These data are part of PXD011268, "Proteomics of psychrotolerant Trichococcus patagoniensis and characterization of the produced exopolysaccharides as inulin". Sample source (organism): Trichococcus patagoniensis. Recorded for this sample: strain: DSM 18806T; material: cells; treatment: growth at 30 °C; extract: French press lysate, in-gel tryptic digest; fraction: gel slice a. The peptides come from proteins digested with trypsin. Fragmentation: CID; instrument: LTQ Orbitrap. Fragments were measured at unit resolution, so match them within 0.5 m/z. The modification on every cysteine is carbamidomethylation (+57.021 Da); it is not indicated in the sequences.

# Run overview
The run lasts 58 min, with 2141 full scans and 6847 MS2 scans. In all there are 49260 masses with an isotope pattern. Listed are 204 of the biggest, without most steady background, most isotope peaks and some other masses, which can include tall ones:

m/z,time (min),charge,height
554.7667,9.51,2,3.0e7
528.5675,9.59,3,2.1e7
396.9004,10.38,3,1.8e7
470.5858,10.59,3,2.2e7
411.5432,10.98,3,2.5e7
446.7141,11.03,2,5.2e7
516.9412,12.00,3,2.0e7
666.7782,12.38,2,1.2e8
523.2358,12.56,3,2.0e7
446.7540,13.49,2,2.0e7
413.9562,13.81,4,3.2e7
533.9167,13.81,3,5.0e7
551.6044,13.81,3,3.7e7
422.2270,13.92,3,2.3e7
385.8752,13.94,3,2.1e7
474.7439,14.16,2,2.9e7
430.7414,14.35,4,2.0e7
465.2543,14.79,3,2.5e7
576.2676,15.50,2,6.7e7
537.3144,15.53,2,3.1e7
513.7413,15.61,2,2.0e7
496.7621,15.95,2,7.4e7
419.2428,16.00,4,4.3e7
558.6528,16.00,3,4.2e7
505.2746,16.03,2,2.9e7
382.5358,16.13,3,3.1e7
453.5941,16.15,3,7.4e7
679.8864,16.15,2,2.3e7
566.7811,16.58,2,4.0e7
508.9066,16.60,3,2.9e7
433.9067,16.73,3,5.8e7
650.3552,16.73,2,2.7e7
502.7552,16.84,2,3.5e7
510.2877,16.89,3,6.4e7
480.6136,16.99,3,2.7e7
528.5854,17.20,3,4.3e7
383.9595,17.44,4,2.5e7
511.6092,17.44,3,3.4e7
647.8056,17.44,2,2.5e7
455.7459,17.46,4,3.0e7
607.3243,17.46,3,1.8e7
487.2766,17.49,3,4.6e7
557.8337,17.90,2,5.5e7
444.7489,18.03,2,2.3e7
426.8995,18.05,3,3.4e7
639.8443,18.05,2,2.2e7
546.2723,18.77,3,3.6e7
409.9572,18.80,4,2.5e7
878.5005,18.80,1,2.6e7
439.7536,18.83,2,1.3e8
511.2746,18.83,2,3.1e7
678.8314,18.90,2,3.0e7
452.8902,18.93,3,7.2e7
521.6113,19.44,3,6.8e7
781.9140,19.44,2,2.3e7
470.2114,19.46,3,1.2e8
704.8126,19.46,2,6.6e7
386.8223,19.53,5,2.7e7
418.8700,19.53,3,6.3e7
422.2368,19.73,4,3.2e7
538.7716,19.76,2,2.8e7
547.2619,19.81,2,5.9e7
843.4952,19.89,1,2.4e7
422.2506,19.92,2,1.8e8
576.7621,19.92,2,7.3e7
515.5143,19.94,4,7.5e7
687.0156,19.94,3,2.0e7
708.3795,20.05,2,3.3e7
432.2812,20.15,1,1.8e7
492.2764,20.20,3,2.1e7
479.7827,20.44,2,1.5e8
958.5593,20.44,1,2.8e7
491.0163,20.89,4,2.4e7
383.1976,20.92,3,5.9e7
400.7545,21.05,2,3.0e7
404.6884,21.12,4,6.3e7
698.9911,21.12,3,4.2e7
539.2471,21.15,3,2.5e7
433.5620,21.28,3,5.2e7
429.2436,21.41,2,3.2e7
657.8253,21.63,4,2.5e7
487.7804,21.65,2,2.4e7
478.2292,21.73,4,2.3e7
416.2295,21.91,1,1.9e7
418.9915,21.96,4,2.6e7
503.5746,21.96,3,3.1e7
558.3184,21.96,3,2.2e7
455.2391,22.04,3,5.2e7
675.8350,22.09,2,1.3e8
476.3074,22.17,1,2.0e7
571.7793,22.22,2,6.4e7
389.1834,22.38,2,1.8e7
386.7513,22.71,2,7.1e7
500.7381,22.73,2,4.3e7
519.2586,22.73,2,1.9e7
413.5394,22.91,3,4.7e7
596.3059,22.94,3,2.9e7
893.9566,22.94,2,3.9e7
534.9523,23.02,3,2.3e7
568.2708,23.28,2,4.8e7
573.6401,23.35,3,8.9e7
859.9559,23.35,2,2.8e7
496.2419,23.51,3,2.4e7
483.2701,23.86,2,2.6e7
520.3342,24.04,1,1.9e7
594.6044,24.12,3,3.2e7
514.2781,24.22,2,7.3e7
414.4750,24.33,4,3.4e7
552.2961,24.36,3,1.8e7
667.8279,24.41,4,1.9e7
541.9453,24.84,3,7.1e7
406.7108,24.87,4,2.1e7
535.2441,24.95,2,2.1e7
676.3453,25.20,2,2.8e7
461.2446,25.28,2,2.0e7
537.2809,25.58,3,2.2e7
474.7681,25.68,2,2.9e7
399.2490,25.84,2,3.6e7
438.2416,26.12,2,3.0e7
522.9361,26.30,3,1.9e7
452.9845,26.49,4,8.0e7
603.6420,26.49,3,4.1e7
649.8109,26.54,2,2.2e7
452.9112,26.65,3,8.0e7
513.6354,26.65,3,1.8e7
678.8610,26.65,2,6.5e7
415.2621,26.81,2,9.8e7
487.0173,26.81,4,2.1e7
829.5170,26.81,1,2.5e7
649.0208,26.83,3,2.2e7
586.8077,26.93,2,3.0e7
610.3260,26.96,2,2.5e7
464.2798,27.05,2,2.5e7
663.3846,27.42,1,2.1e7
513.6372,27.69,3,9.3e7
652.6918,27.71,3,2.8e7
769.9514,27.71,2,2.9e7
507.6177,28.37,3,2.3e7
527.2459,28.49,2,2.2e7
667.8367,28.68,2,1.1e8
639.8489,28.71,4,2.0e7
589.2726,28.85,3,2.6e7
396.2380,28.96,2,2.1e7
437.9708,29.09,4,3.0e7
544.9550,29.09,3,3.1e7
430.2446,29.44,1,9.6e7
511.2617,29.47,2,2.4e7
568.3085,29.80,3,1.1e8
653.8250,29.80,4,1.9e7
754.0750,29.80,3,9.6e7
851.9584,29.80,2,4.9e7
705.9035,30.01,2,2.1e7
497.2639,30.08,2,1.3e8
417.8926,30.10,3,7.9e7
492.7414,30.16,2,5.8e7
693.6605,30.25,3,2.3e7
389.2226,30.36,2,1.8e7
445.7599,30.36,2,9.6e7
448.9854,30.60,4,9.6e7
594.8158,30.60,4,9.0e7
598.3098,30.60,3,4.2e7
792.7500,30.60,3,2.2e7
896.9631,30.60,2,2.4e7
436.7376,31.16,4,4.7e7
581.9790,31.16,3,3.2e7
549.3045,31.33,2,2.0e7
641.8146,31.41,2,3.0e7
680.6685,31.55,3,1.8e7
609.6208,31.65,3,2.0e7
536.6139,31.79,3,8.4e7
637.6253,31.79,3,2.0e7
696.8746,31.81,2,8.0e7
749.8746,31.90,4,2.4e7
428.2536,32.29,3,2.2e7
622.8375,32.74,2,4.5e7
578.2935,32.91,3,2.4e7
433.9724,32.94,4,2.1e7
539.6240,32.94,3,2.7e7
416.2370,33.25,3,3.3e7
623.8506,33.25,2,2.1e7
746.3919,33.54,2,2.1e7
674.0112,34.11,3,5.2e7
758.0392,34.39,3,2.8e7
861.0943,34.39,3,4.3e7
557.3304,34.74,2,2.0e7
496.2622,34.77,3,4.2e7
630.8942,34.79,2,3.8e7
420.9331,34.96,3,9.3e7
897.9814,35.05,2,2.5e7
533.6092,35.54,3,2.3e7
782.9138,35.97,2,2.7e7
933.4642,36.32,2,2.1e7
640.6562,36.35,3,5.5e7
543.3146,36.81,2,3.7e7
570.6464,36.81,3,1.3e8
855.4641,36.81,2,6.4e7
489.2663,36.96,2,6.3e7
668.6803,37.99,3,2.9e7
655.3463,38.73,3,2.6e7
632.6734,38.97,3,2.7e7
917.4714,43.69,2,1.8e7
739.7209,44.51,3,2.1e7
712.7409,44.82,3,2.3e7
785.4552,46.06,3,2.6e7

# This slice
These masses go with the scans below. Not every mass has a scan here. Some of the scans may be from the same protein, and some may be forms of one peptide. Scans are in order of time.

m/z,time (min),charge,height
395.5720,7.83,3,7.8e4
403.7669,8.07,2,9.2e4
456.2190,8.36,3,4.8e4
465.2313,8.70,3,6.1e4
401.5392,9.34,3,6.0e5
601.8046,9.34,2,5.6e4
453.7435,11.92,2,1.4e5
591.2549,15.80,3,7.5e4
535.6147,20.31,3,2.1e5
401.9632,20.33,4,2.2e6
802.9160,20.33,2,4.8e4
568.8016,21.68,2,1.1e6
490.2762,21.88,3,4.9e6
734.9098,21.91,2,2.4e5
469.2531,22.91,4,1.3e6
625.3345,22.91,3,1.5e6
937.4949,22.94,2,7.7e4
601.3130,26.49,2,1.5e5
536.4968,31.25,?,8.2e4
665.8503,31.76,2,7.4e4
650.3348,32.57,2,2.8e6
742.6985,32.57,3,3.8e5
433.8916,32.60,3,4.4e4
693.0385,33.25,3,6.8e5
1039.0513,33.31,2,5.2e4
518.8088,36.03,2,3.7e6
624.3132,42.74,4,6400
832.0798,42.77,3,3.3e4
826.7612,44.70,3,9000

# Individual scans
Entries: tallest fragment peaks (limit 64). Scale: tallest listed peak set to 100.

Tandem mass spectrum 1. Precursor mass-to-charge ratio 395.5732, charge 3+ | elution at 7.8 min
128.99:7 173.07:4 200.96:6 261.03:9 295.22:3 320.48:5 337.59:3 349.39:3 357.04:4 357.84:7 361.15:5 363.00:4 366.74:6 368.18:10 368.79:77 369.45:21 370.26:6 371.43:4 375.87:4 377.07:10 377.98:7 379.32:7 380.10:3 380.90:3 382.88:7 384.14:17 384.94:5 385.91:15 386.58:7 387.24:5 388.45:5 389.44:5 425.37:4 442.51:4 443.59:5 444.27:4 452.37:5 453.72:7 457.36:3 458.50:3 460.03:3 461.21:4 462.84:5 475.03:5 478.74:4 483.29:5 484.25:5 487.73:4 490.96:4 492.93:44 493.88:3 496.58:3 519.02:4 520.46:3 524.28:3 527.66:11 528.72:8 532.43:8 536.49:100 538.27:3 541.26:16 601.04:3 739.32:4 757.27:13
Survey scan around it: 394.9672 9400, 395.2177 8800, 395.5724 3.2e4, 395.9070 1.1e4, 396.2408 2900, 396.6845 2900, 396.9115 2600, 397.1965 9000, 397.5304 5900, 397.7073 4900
Potential peptides: {"ISVKPAKAENK": "99%"}
Labelled peaks:
261.03 → y2
461.21 → y4
757.27 → y7
492.93 → y9²⁺
536.49 → y10²⁺
200.96 → b2
173.07 → a2
527.66 → y10-NH3²⁺ or y10-H2O²⁺

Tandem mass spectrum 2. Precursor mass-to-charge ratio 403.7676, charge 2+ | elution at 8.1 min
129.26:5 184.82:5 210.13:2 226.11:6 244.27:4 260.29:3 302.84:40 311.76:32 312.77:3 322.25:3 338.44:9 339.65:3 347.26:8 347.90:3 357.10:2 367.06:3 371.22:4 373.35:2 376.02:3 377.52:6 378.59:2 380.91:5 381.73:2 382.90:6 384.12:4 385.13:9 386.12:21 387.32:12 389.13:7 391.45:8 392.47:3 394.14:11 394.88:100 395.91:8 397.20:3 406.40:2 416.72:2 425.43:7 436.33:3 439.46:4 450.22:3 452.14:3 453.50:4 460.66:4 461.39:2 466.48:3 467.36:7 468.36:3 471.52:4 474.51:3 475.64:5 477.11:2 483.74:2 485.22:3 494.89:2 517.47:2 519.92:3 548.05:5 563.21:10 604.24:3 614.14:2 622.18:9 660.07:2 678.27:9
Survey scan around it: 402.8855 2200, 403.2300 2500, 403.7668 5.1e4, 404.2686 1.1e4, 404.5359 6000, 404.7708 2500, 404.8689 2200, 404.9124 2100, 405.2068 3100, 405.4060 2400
Potential peptides: {"LAHKLPK": "95%"}
Labelled peaks:
357.10 → y3
485.22 → y4
622.18 → y5
311.76 → y5²⁺
184.82 → b2
450.22 → b4
563.21 → b5
394.88 → prec-H2O²⁺

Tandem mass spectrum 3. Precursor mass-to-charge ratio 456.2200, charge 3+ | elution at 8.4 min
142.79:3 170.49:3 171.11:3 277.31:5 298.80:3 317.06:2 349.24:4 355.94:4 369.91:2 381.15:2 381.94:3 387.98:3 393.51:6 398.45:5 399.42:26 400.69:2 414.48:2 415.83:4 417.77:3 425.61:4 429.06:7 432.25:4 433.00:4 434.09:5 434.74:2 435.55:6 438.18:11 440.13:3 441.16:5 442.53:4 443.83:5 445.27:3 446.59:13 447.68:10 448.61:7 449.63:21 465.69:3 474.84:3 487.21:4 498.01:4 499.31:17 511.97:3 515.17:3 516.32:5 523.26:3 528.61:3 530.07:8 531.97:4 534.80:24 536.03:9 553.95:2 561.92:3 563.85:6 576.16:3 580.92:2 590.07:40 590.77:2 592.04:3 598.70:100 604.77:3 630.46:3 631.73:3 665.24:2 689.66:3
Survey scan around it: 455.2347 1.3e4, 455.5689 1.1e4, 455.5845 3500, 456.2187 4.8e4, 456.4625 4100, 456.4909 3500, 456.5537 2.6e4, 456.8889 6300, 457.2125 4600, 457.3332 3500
Potential peptides: {"AVQAGTSHYM[+15.9949]GTK": "90%"}
Labelled peaks:
499.31 → y9²⁺
534.80 → y10²⁺
598.70 → y11²⁺
171.11 → b2
449.63 → b9-H2O²⁺ or b9-NH3²⁺

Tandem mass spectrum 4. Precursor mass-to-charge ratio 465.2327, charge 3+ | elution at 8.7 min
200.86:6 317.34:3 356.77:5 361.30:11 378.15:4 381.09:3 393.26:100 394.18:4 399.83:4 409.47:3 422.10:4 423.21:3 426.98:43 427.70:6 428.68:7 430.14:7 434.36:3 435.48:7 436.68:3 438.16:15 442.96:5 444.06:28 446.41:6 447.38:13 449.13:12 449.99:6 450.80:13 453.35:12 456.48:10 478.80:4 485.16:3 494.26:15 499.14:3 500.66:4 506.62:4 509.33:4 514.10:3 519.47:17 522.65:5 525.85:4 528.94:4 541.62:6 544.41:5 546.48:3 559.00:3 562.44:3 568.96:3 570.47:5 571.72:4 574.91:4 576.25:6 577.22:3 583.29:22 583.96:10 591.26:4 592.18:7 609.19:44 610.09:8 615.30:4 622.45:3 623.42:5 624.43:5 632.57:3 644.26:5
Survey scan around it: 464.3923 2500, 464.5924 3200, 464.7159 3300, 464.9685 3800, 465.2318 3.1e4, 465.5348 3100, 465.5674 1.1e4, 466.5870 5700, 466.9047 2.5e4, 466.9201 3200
Potential peptides: {"DLKHDYKAM[+15.9949]EK": "99%"}
Labelled peaks:
393.26 → y6²⁺
519.47 → y8²⁺
583.29 → y9²⁺
426.98 → y10³⁺
609.19 → b5
450.80 → y7²⁺ or b7²⁺
494.26 → y4 or b4
610.09 → b5+i

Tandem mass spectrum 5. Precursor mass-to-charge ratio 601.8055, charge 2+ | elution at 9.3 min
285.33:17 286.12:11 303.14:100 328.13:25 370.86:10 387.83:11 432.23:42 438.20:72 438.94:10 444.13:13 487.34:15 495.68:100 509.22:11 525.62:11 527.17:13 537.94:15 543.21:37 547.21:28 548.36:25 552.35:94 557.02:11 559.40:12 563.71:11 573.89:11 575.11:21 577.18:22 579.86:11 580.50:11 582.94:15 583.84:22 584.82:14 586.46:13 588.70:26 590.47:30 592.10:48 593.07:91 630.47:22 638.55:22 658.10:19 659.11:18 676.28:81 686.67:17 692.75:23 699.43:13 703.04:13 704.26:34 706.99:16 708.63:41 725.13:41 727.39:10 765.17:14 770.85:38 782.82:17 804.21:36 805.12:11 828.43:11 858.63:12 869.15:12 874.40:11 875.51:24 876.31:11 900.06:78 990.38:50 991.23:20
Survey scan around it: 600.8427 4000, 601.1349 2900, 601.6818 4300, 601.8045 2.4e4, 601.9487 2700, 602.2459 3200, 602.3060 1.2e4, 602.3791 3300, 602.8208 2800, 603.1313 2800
Potential peptides: {"VLDAKEDEQR": "99%"}
Labelled peaks:
303.14 → y2
432.23 → y3
547.21 → y4
676.28 → y5
804.21 → y6
875.51 → y7
438.20 → y7²⁺
990.38 → y8
495.68 → y8²⁺
552.35 → y9²⁺
328.13 → b3
509.22 → b5-H2O
593.07 → prec-H2O²⁺
805.12 → y6+i
991.23 → y8+i

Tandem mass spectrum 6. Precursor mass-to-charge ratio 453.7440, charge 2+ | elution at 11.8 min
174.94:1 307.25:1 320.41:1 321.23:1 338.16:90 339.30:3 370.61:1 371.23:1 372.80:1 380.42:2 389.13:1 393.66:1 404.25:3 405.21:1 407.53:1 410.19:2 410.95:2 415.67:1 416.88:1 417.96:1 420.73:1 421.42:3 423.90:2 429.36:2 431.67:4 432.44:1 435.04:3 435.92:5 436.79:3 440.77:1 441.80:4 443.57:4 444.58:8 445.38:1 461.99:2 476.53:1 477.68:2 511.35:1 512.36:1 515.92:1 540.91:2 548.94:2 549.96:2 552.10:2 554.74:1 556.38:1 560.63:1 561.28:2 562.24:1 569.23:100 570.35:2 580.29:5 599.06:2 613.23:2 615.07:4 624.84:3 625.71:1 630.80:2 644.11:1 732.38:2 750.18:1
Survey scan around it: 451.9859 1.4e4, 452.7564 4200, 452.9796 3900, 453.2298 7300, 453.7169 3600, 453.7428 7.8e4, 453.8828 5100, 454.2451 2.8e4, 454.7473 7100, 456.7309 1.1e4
Potential peptides: {"RIPSDYR": "65%"}
Labelled peaks:
338.16 → y2
569.23 → b5
435.04 → y3-H2O
444.58 → prec-H2O²⁺
570.35 → b5+i

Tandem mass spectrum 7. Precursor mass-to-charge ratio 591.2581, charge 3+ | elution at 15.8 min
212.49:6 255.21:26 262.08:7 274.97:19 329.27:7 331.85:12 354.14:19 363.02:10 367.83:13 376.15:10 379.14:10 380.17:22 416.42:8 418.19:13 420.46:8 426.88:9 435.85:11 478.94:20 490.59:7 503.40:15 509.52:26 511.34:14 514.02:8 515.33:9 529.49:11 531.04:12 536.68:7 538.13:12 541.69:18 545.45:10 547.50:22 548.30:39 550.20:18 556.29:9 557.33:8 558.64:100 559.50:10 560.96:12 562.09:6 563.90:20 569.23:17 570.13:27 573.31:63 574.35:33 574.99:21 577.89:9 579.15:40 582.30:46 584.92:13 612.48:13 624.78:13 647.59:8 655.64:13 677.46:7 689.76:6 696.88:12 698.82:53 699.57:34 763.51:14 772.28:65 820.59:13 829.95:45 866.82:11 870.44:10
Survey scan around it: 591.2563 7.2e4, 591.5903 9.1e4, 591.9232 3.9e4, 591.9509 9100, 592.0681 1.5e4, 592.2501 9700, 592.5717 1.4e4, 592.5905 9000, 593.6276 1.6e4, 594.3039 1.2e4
Potential peptides: {"LDM[+15.9949]SEYM[+15.9949]EKYSTSR": "99%"}
Labelled peaks:
262.08 → y2
363.02 → y3
870.44 → y7
435.85 → y7²⁺
655.64 → y10²⁺
698.82 → y11²⁺
772.28 → y12²⁺
829.95 → y13²⁺
376.15 → b3
689.76 → y11-H2O²⁺

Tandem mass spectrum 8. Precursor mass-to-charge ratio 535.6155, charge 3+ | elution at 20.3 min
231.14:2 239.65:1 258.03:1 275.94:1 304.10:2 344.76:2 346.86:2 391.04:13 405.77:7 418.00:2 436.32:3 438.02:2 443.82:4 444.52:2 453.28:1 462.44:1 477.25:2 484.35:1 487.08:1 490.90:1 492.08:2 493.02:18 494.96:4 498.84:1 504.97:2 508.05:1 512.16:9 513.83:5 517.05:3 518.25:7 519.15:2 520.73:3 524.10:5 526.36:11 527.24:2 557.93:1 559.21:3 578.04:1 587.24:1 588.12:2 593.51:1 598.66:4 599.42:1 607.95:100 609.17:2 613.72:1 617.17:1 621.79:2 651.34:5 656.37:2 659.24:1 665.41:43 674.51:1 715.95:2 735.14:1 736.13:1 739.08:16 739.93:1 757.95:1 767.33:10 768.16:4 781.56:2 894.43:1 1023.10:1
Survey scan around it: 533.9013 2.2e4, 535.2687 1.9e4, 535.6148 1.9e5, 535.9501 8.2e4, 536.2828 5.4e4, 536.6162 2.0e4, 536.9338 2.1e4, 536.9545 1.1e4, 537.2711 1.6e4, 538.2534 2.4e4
Potential peptides: {"AGFDPEYGARPIRR": "99%"}
Labelled peaks:
494.96 → y8²⁺
559.21 → y9²⁺
607.95 → y10²⁺
665.41 → y11²⁺
739.08 → y12²⁺
493.02 → y12³⁺
767.33 → y13²⁺
512.16 → y13³⁺
391.04 → b4
715.95 → b13²⁺
598.66 → y10-H2O²⁺

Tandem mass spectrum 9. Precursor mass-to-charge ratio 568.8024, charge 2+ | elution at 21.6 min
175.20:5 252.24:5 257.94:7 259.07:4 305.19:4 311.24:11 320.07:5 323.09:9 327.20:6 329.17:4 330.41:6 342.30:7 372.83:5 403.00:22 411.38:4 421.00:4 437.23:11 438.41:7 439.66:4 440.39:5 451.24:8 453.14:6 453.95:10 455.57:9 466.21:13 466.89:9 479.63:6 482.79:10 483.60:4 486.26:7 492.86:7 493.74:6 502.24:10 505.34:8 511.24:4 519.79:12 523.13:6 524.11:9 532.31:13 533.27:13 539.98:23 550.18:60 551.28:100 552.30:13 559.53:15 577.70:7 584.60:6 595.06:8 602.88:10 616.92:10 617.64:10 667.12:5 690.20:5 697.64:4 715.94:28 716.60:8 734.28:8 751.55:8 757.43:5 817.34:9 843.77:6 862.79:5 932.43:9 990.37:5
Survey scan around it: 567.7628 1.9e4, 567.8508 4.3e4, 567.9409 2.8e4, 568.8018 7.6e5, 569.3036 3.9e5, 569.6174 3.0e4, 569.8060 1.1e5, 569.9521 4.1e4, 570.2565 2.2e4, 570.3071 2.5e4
Potential peptides: {"FGDTVTIGAQK": "99%"}
Labelled peaks:
616.92 → y6
817.34 → y8
932.43 → y9
466.89 → y9²⁺
320.07 → b3
421.00 → b4
734.28 → b7
990.37 → b10
257.94 → y2-NH3
403.00 → y4 or b4-H2O
559.53 → prec-H2O²⁺

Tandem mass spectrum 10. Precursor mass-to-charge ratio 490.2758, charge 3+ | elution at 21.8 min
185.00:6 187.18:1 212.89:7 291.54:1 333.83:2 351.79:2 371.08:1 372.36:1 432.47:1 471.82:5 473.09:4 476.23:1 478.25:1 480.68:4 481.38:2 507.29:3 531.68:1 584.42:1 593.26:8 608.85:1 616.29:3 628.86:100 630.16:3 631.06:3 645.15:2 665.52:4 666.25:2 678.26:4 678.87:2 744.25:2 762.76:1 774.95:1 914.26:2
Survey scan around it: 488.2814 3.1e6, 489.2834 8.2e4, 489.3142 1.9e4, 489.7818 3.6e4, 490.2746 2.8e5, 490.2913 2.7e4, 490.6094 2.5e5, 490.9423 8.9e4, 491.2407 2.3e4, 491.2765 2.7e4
Potential peptides: {"IVAGDVPDTLANKR": "90%"}
Labelled peaks:
507.29 → y9²⁺
593.26 → y11²⁺
628.86 → y12²⁺
678.26 → y13²⁺

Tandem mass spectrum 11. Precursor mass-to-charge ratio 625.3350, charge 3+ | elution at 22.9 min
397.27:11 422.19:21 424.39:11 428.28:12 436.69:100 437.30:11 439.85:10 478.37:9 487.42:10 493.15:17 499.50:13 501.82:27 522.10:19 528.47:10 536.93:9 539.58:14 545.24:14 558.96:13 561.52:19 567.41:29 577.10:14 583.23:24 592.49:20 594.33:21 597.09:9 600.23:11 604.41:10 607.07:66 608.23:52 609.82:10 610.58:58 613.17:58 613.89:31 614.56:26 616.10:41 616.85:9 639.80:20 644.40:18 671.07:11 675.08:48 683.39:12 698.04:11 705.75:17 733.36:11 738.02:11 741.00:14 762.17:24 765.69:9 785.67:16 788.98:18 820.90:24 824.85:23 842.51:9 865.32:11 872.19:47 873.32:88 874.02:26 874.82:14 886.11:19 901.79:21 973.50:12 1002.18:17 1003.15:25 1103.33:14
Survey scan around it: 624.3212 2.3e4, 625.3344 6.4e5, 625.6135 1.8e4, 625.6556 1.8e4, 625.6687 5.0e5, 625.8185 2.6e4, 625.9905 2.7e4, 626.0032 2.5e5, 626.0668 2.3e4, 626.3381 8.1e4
Potential peptides: {"KTEKVEEGTPTLDSLAR": "90%"}
Labelled peaks:
561.52 → y5
436.69 → y8²⁺
873.32 → y16²⁺
487.42 → b4 or y9²⁺

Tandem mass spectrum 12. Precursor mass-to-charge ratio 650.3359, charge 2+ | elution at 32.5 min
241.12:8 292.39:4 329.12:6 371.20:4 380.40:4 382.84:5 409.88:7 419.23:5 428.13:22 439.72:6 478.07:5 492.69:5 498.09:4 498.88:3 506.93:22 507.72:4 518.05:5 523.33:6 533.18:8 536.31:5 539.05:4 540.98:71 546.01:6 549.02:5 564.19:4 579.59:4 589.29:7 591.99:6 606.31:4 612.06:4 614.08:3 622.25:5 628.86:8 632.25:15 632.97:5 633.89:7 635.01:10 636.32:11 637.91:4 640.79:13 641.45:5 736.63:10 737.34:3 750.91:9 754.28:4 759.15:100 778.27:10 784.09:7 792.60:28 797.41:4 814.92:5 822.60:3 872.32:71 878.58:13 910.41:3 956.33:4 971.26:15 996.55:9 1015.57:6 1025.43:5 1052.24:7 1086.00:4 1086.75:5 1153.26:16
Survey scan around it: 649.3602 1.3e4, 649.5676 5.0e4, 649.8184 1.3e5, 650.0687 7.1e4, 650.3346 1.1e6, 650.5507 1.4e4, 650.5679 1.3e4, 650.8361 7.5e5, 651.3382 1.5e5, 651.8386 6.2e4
Potential peptides: {"AAADVLPEEWAK": "99%"}
Labelled peaks:
533.18 → y4
759.15 → y6
872.32 → y7
971.26 → y8
329.12 → b4
428.13 → b5
540.98 → b6
1153.26 → b11
409.88 → b5-H2O

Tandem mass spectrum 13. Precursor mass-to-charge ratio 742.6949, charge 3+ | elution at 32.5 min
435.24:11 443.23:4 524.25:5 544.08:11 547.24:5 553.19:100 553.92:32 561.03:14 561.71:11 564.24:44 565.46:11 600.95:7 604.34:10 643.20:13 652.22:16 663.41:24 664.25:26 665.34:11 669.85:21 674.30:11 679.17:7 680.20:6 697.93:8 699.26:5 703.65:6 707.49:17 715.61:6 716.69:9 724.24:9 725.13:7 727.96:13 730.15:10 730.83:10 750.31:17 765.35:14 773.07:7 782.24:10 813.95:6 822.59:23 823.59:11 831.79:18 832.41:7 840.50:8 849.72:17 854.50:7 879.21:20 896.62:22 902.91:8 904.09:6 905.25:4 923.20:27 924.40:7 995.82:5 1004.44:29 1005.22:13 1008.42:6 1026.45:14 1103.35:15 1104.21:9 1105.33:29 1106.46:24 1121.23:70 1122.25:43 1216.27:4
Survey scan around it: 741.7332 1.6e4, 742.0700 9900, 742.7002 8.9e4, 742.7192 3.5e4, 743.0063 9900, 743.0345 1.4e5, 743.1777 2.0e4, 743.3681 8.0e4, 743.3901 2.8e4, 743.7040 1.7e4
Potential peptides: {"FAPIHIDEPTPEESVEIM[+15.9949]R": "99%"}
Labelled peaks:
435.24 → y3
564.24 → y4
750.31 → y6
879.21 → y7
1008.42 → y8
1105.33 → y9
553.19 → y9²⁺
652.22 → y11²⁺
716.69 → y12²⁺
1004.44 → y17²⁺
679.17 → b6
923.20 → b8
1121.23 → b10
561.03 → b10²⁺
674.30 → b12²⁺
782.24 → b14²⁺
831.79 → b15²⁺
896.62 → b16²⁺
1026.45 → b18²⁺
1103.35 → b10-H2O
1104.21 → b10-H2O+i
1106.46 → y9+i
1122.25 → b10+i

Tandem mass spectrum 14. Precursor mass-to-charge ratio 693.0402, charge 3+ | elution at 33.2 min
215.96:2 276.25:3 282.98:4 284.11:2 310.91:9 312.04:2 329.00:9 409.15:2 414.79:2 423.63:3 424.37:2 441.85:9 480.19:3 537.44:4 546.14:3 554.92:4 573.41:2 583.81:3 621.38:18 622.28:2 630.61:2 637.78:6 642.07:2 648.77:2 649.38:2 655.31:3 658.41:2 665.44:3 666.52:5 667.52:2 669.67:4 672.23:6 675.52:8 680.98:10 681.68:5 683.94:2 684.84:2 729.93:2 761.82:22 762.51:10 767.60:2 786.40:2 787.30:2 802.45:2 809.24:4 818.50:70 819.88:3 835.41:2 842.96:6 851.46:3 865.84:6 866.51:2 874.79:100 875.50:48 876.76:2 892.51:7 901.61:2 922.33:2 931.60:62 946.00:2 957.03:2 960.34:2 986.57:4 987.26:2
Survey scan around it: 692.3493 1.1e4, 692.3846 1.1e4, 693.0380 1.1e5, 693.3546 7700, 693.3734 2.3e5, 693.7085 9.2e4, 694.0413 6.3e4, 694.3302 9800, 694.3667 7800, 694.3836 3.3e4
Potential peptides: {"NTILIM[+15.9949]TSNLGATALRDEK": "90%"}
Labelled peaks:
637.78 → y12²⁺
761.82 → y14²⁺
818.50 → y15²⁺
874.79 → y16²⁺
931.60 → y17²⁺
621.38 → y17³⁺
329.00 → b3
441.85 → b4
554.92 → b5
310.91 → b3-H2O

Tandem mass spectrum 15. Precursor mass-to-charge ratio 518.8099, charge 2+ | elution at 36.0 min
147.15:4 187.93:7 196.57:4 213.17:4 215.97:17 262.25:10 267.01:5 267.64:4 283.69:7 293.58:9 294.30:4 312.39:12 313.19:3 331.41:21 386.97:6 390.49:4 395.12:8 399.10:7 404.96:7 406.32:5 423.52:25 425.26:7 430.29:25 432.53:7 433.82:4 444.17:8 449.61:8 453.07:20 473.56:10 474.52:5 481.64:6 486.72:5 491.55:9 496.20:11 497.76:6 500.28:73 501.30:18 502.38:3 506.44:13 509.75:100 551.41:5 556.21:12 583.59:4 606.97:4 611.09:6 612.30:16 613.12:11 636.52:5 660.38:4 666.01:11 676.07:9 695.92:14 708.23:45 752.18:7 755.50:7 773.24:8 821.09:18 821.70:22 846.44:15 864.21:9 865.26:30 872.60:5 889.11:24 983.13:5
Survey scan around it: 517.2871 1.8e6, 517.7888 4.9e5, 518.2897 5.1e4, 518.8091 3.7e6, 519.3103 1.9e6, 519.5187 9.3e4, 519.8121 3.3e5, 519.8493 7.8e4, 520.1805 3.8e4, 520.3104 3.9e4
Potential peptides: {"NTLTTFLVK": "95%"}
Labelled peaks:
147.15 → y1
506.44 → y4
708.23 → y6
821.70 → y7
215.97 → b2
430.29 → b4
660.38 → b6-H2O
773.24 → b7-H2O
872.60 → b8-H2O
187.93 → a2
509.75 → prec-H2O²⁺

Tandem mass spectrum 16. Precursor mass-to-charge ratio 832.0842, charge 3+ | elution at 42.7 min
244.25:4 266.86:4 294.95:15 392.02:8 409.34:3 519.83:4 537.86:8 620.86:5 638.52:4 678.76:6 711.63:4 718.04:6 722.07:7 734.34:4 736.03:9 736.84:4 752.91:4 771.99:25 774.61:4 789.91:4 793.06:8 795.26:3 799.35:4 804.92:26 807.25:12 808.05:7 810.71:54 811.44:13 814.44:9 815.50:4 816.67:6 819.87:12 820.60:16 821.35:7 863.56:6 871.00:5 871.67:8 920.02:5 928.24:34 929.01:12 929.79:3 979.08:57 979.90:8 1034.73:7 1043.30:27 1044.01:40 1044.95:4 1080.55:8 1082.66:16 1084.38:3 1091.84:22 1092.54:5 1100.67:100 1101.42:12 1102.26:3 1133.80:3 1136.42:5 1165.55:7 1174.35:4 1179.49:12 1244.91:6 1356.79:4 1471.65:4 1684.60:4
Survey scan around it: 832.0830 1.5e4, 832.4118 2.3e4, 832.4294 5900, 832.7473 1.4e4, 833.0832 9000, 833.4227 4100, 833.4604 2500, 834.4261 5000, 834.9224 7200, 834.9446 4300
Potential peptides: {"M[+15.9949]FNETNQAADLSDILGIENVRK": "99%"}
Labelled peaks:
1356.79 → y12
678.76 → y12²⁺
1471.65 → y13
771.99 → y14²⁺
807.25 → y15²⁺
871.67 → y16²⁺
979.08 → y18²⁺
1044.01 → y19²⁺
1100.67 → y20²⁺
294.95 → b2
537.86 → b4
752.91 → b6
392.02 → b3-NH3
774.61 → b14-H2O²⁺
266.86 → a2
736.03 → b6-NH3 or y13²⁺
928.24 → y8 or y17²⁺
1091.84 → y20-NH3²⁺ or y20-H2O²⁺

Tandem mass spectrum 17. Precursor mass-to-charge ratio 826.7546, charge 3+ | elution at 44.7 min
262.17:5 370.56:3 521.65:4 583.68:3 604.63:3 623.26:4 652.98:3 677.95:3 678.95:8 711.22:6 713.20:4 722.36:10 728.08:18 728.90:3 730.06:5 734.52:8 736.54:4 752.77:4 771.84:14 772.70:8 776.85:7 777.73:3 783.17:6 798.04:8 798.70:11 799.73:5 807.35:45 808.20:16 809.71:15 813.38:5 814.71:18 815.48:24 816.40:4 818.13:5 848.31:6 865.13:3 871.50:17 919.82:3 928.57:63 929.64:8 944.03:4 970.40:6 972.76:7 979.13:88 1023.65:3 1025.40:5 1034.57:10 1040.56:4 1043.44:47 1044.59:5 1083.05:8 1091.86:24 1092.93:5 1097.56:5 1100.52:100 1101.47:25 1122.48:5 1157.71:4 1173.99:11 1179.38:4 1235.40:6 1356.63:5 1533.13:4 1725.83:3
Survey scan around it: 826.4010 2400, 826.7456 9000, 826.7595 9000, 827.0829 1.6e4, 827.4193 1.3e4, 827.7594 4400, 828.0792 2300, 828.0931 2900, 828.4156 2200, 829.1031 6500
Against scan 16, the neutral mass is about 15.99 Da lighter. Shared peaks include scan 16's y12, y12²⁺, y14²⁺, y15²⁺, y16²⁺, y18²⁺ and y20²⁺.
Potential peptides: {"MFNETNQAADLSDILGIENVRK": "99%"}
Labelled peaks:
815.48 → y7
928.57 → y8
1356.63 → y12
678.95 → y12²⁺
736.54 → y13²⁺
771.84 → y14²⁺
807.35 → y15²⁺
871.50 → y16²⁺
979.13 → y18²⁺
1043.44 → y19²⁺
1100.52 → y20²⁺
1173.99 → y21²⁺
623.26 → b5
1122.48 → b10
1235.40 → b11
1023.65 → y9-H2O
798.70 → y15-H2O²⁺
1034.57 → y19-H2O²⁺
848.31 → b7-NH3
1157.71 → b21-H2O²⁺
1091.86 → y20-H2O²⁺ or y20-NH3²⁺
816.40 → y7+i
929.64 → y8+i

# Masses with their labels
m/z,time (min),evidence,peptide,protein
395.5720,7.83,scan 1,ISVKPAKAENK,ATP-dependent Clp protease ATP-binding subunit ClpC (A0A2T5IC84)
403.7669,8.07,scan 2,LAHKLPK,asparagine synthase (glutamine-hydrolyzing) (A0A2T5IMF6)
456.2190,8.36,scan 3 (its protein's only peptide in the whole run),AVQAGTSHYM[+15.9949]GTK,proS (rests on one peptide)
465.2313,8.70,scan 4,DLKHDYKAM[+15.9949]EK,ATP-dependent Clp protease ATP-binding subunit ClpC (A0A2T5IC84)
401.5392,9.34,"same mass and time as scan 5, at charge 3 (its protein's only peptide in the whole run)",VLDAKEDEQR,SSU ribosomal protein S1P (A0A2T5ILJ9) (rests on one peptide)
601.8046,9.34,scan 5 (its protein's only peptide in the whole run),VLDAKEDEQR,SSU ribosomal protein S1P (A0A2T5ILJ9) (rests on one peptide)
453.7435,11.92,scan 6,RIPSDYR (uncertain),"asparagine synthase (glutamine-hydrolyzing) (A0A2T5IMF6), if the peptide is right"
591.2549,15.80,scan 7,LDM[+15.9949]SEYM[+15.9949]EKYSTSR,ATP-dependent Clp protease ATP-binding subunit ClpC (A0A2T5IC84)
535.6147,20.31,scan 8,AGFDPEYGARPIRR,ATP-dependent Clp protease ATP-binding subunit ClpC (A0A2T5IC84)
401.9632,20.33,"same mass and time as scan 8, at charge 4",AGFDPEYGARPIRR,ATP-dependent Clp protease ATP-binding subunit ClpC (A0A2T5IC84)
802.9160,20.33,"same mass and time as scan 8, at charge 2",AGFDPEYGARPIRR,ATP-dependent Clp protease ATP-binding subunit ClpC (A0A2T5IC84)
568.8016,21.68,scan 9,FGDTVTIGAQK,ATP-dependent Clp protease ATP-binding subunit ClpC (A0A2T5IC84)
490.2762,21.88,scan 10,IVAGDVPDTLANKR,ATP-dependent Clp protease ATP-binding subunit ClpC (A0A2T5IC84)
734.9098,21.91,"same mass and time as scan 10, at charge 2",IVAGDVPDTLANKR,ATP-dependent Clp protease ATP-binding subunit ClpC (A0A2T5IC84)
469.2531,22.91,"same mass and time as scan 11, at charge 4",KTEKVEEGTPTLDSLAR,ATP-dependent Clp protease ATP-binding subunit ClpC (A0A2T5IC84)
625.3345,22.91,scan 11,KTEKVEEGTPTLDSLAR,ATP-dependent Clp protease ATP-binding subunit ClpC (A0A2T5IC84)
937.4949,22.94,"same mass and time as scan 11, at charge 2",KTEKVEEGTPTLDSLAR,ATP-dependent Clp protease ATP-binding subunit ClpC (A0A2T5IC84)
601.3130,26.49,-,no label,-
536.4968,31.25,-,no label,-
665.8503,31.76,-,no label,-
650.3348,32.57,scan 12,AAADVLPEEWAK,asparagine synthase (glutamine-hydrolyzing) (A0A2T5IMF6)
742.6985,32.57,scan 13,FAPIHIDEPTPEESVEIM[+15.9949]R,ATP-dependent Clp protease ATP-binding subunit ClpC (A0A2T5IC84)
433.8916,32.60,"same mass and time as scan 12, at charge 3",AAADVLPEEWAK,asparagine synthase (glutamine-hydrolyzing) (A0A2T5IMF6)
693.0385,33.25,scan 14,NTILIM[+15.9949]TSNLGATALRDEK,ATP-dependent Clp protease ATP-binding subunit ClpC (A0A2T5IC84)
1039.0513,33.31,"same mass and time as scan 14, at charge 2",NTILIM[+15.9949]TSNLGATALRDEK,ATP-dependent Clp protease ATP-binding subunit ClpC (A0A2T5IC84)
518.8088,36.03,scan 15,NTLTTFLVK,asparagine synthase (glutamine-hydrolyzing) (A0A2T5IMF6)
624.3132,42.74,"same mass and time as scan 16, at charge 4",M[+15.9949]FNETNQAADLSDILGIENVRK,asparagine synthase (glutamine-hydrolyzing) (A0A2T5IMF6)
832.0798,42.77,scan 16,M[+15.9949]FNETNQAADLSDILGIENVRK,asparagine synthase (glutamine-hydrolyzing) (A0A2T5IMF6)
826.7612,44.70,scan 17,MFNETNQAADLSDILGIENVRK,asparagine synthase (glutamine-hydrolyzing) (A0A2T5IMF6)

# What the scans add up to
- Scans 1, 4, 7, 8, 9, 10, 11, 13 and 14: 9 peptides of ATP-dependent Clp protease ATP-binding subunit ClpC (C8U37_12244, A0A2T5IC84). These scans cover residues 159-175, 232-245, 341-359, 579-592, 658-676, 684-694, 761-774, 795-805 and 810-820 of its 828 residues.
- Scans 2, 12, 15, 16 and 17: 4 peptides of asparagine synthase (glutamine-hydrolyzing) (C8U37_106129, A0A2T5IMF6). These scans cover residues 292-313, 396-411 and 528-539 of its 625 residues. Scan 6 may belong here too.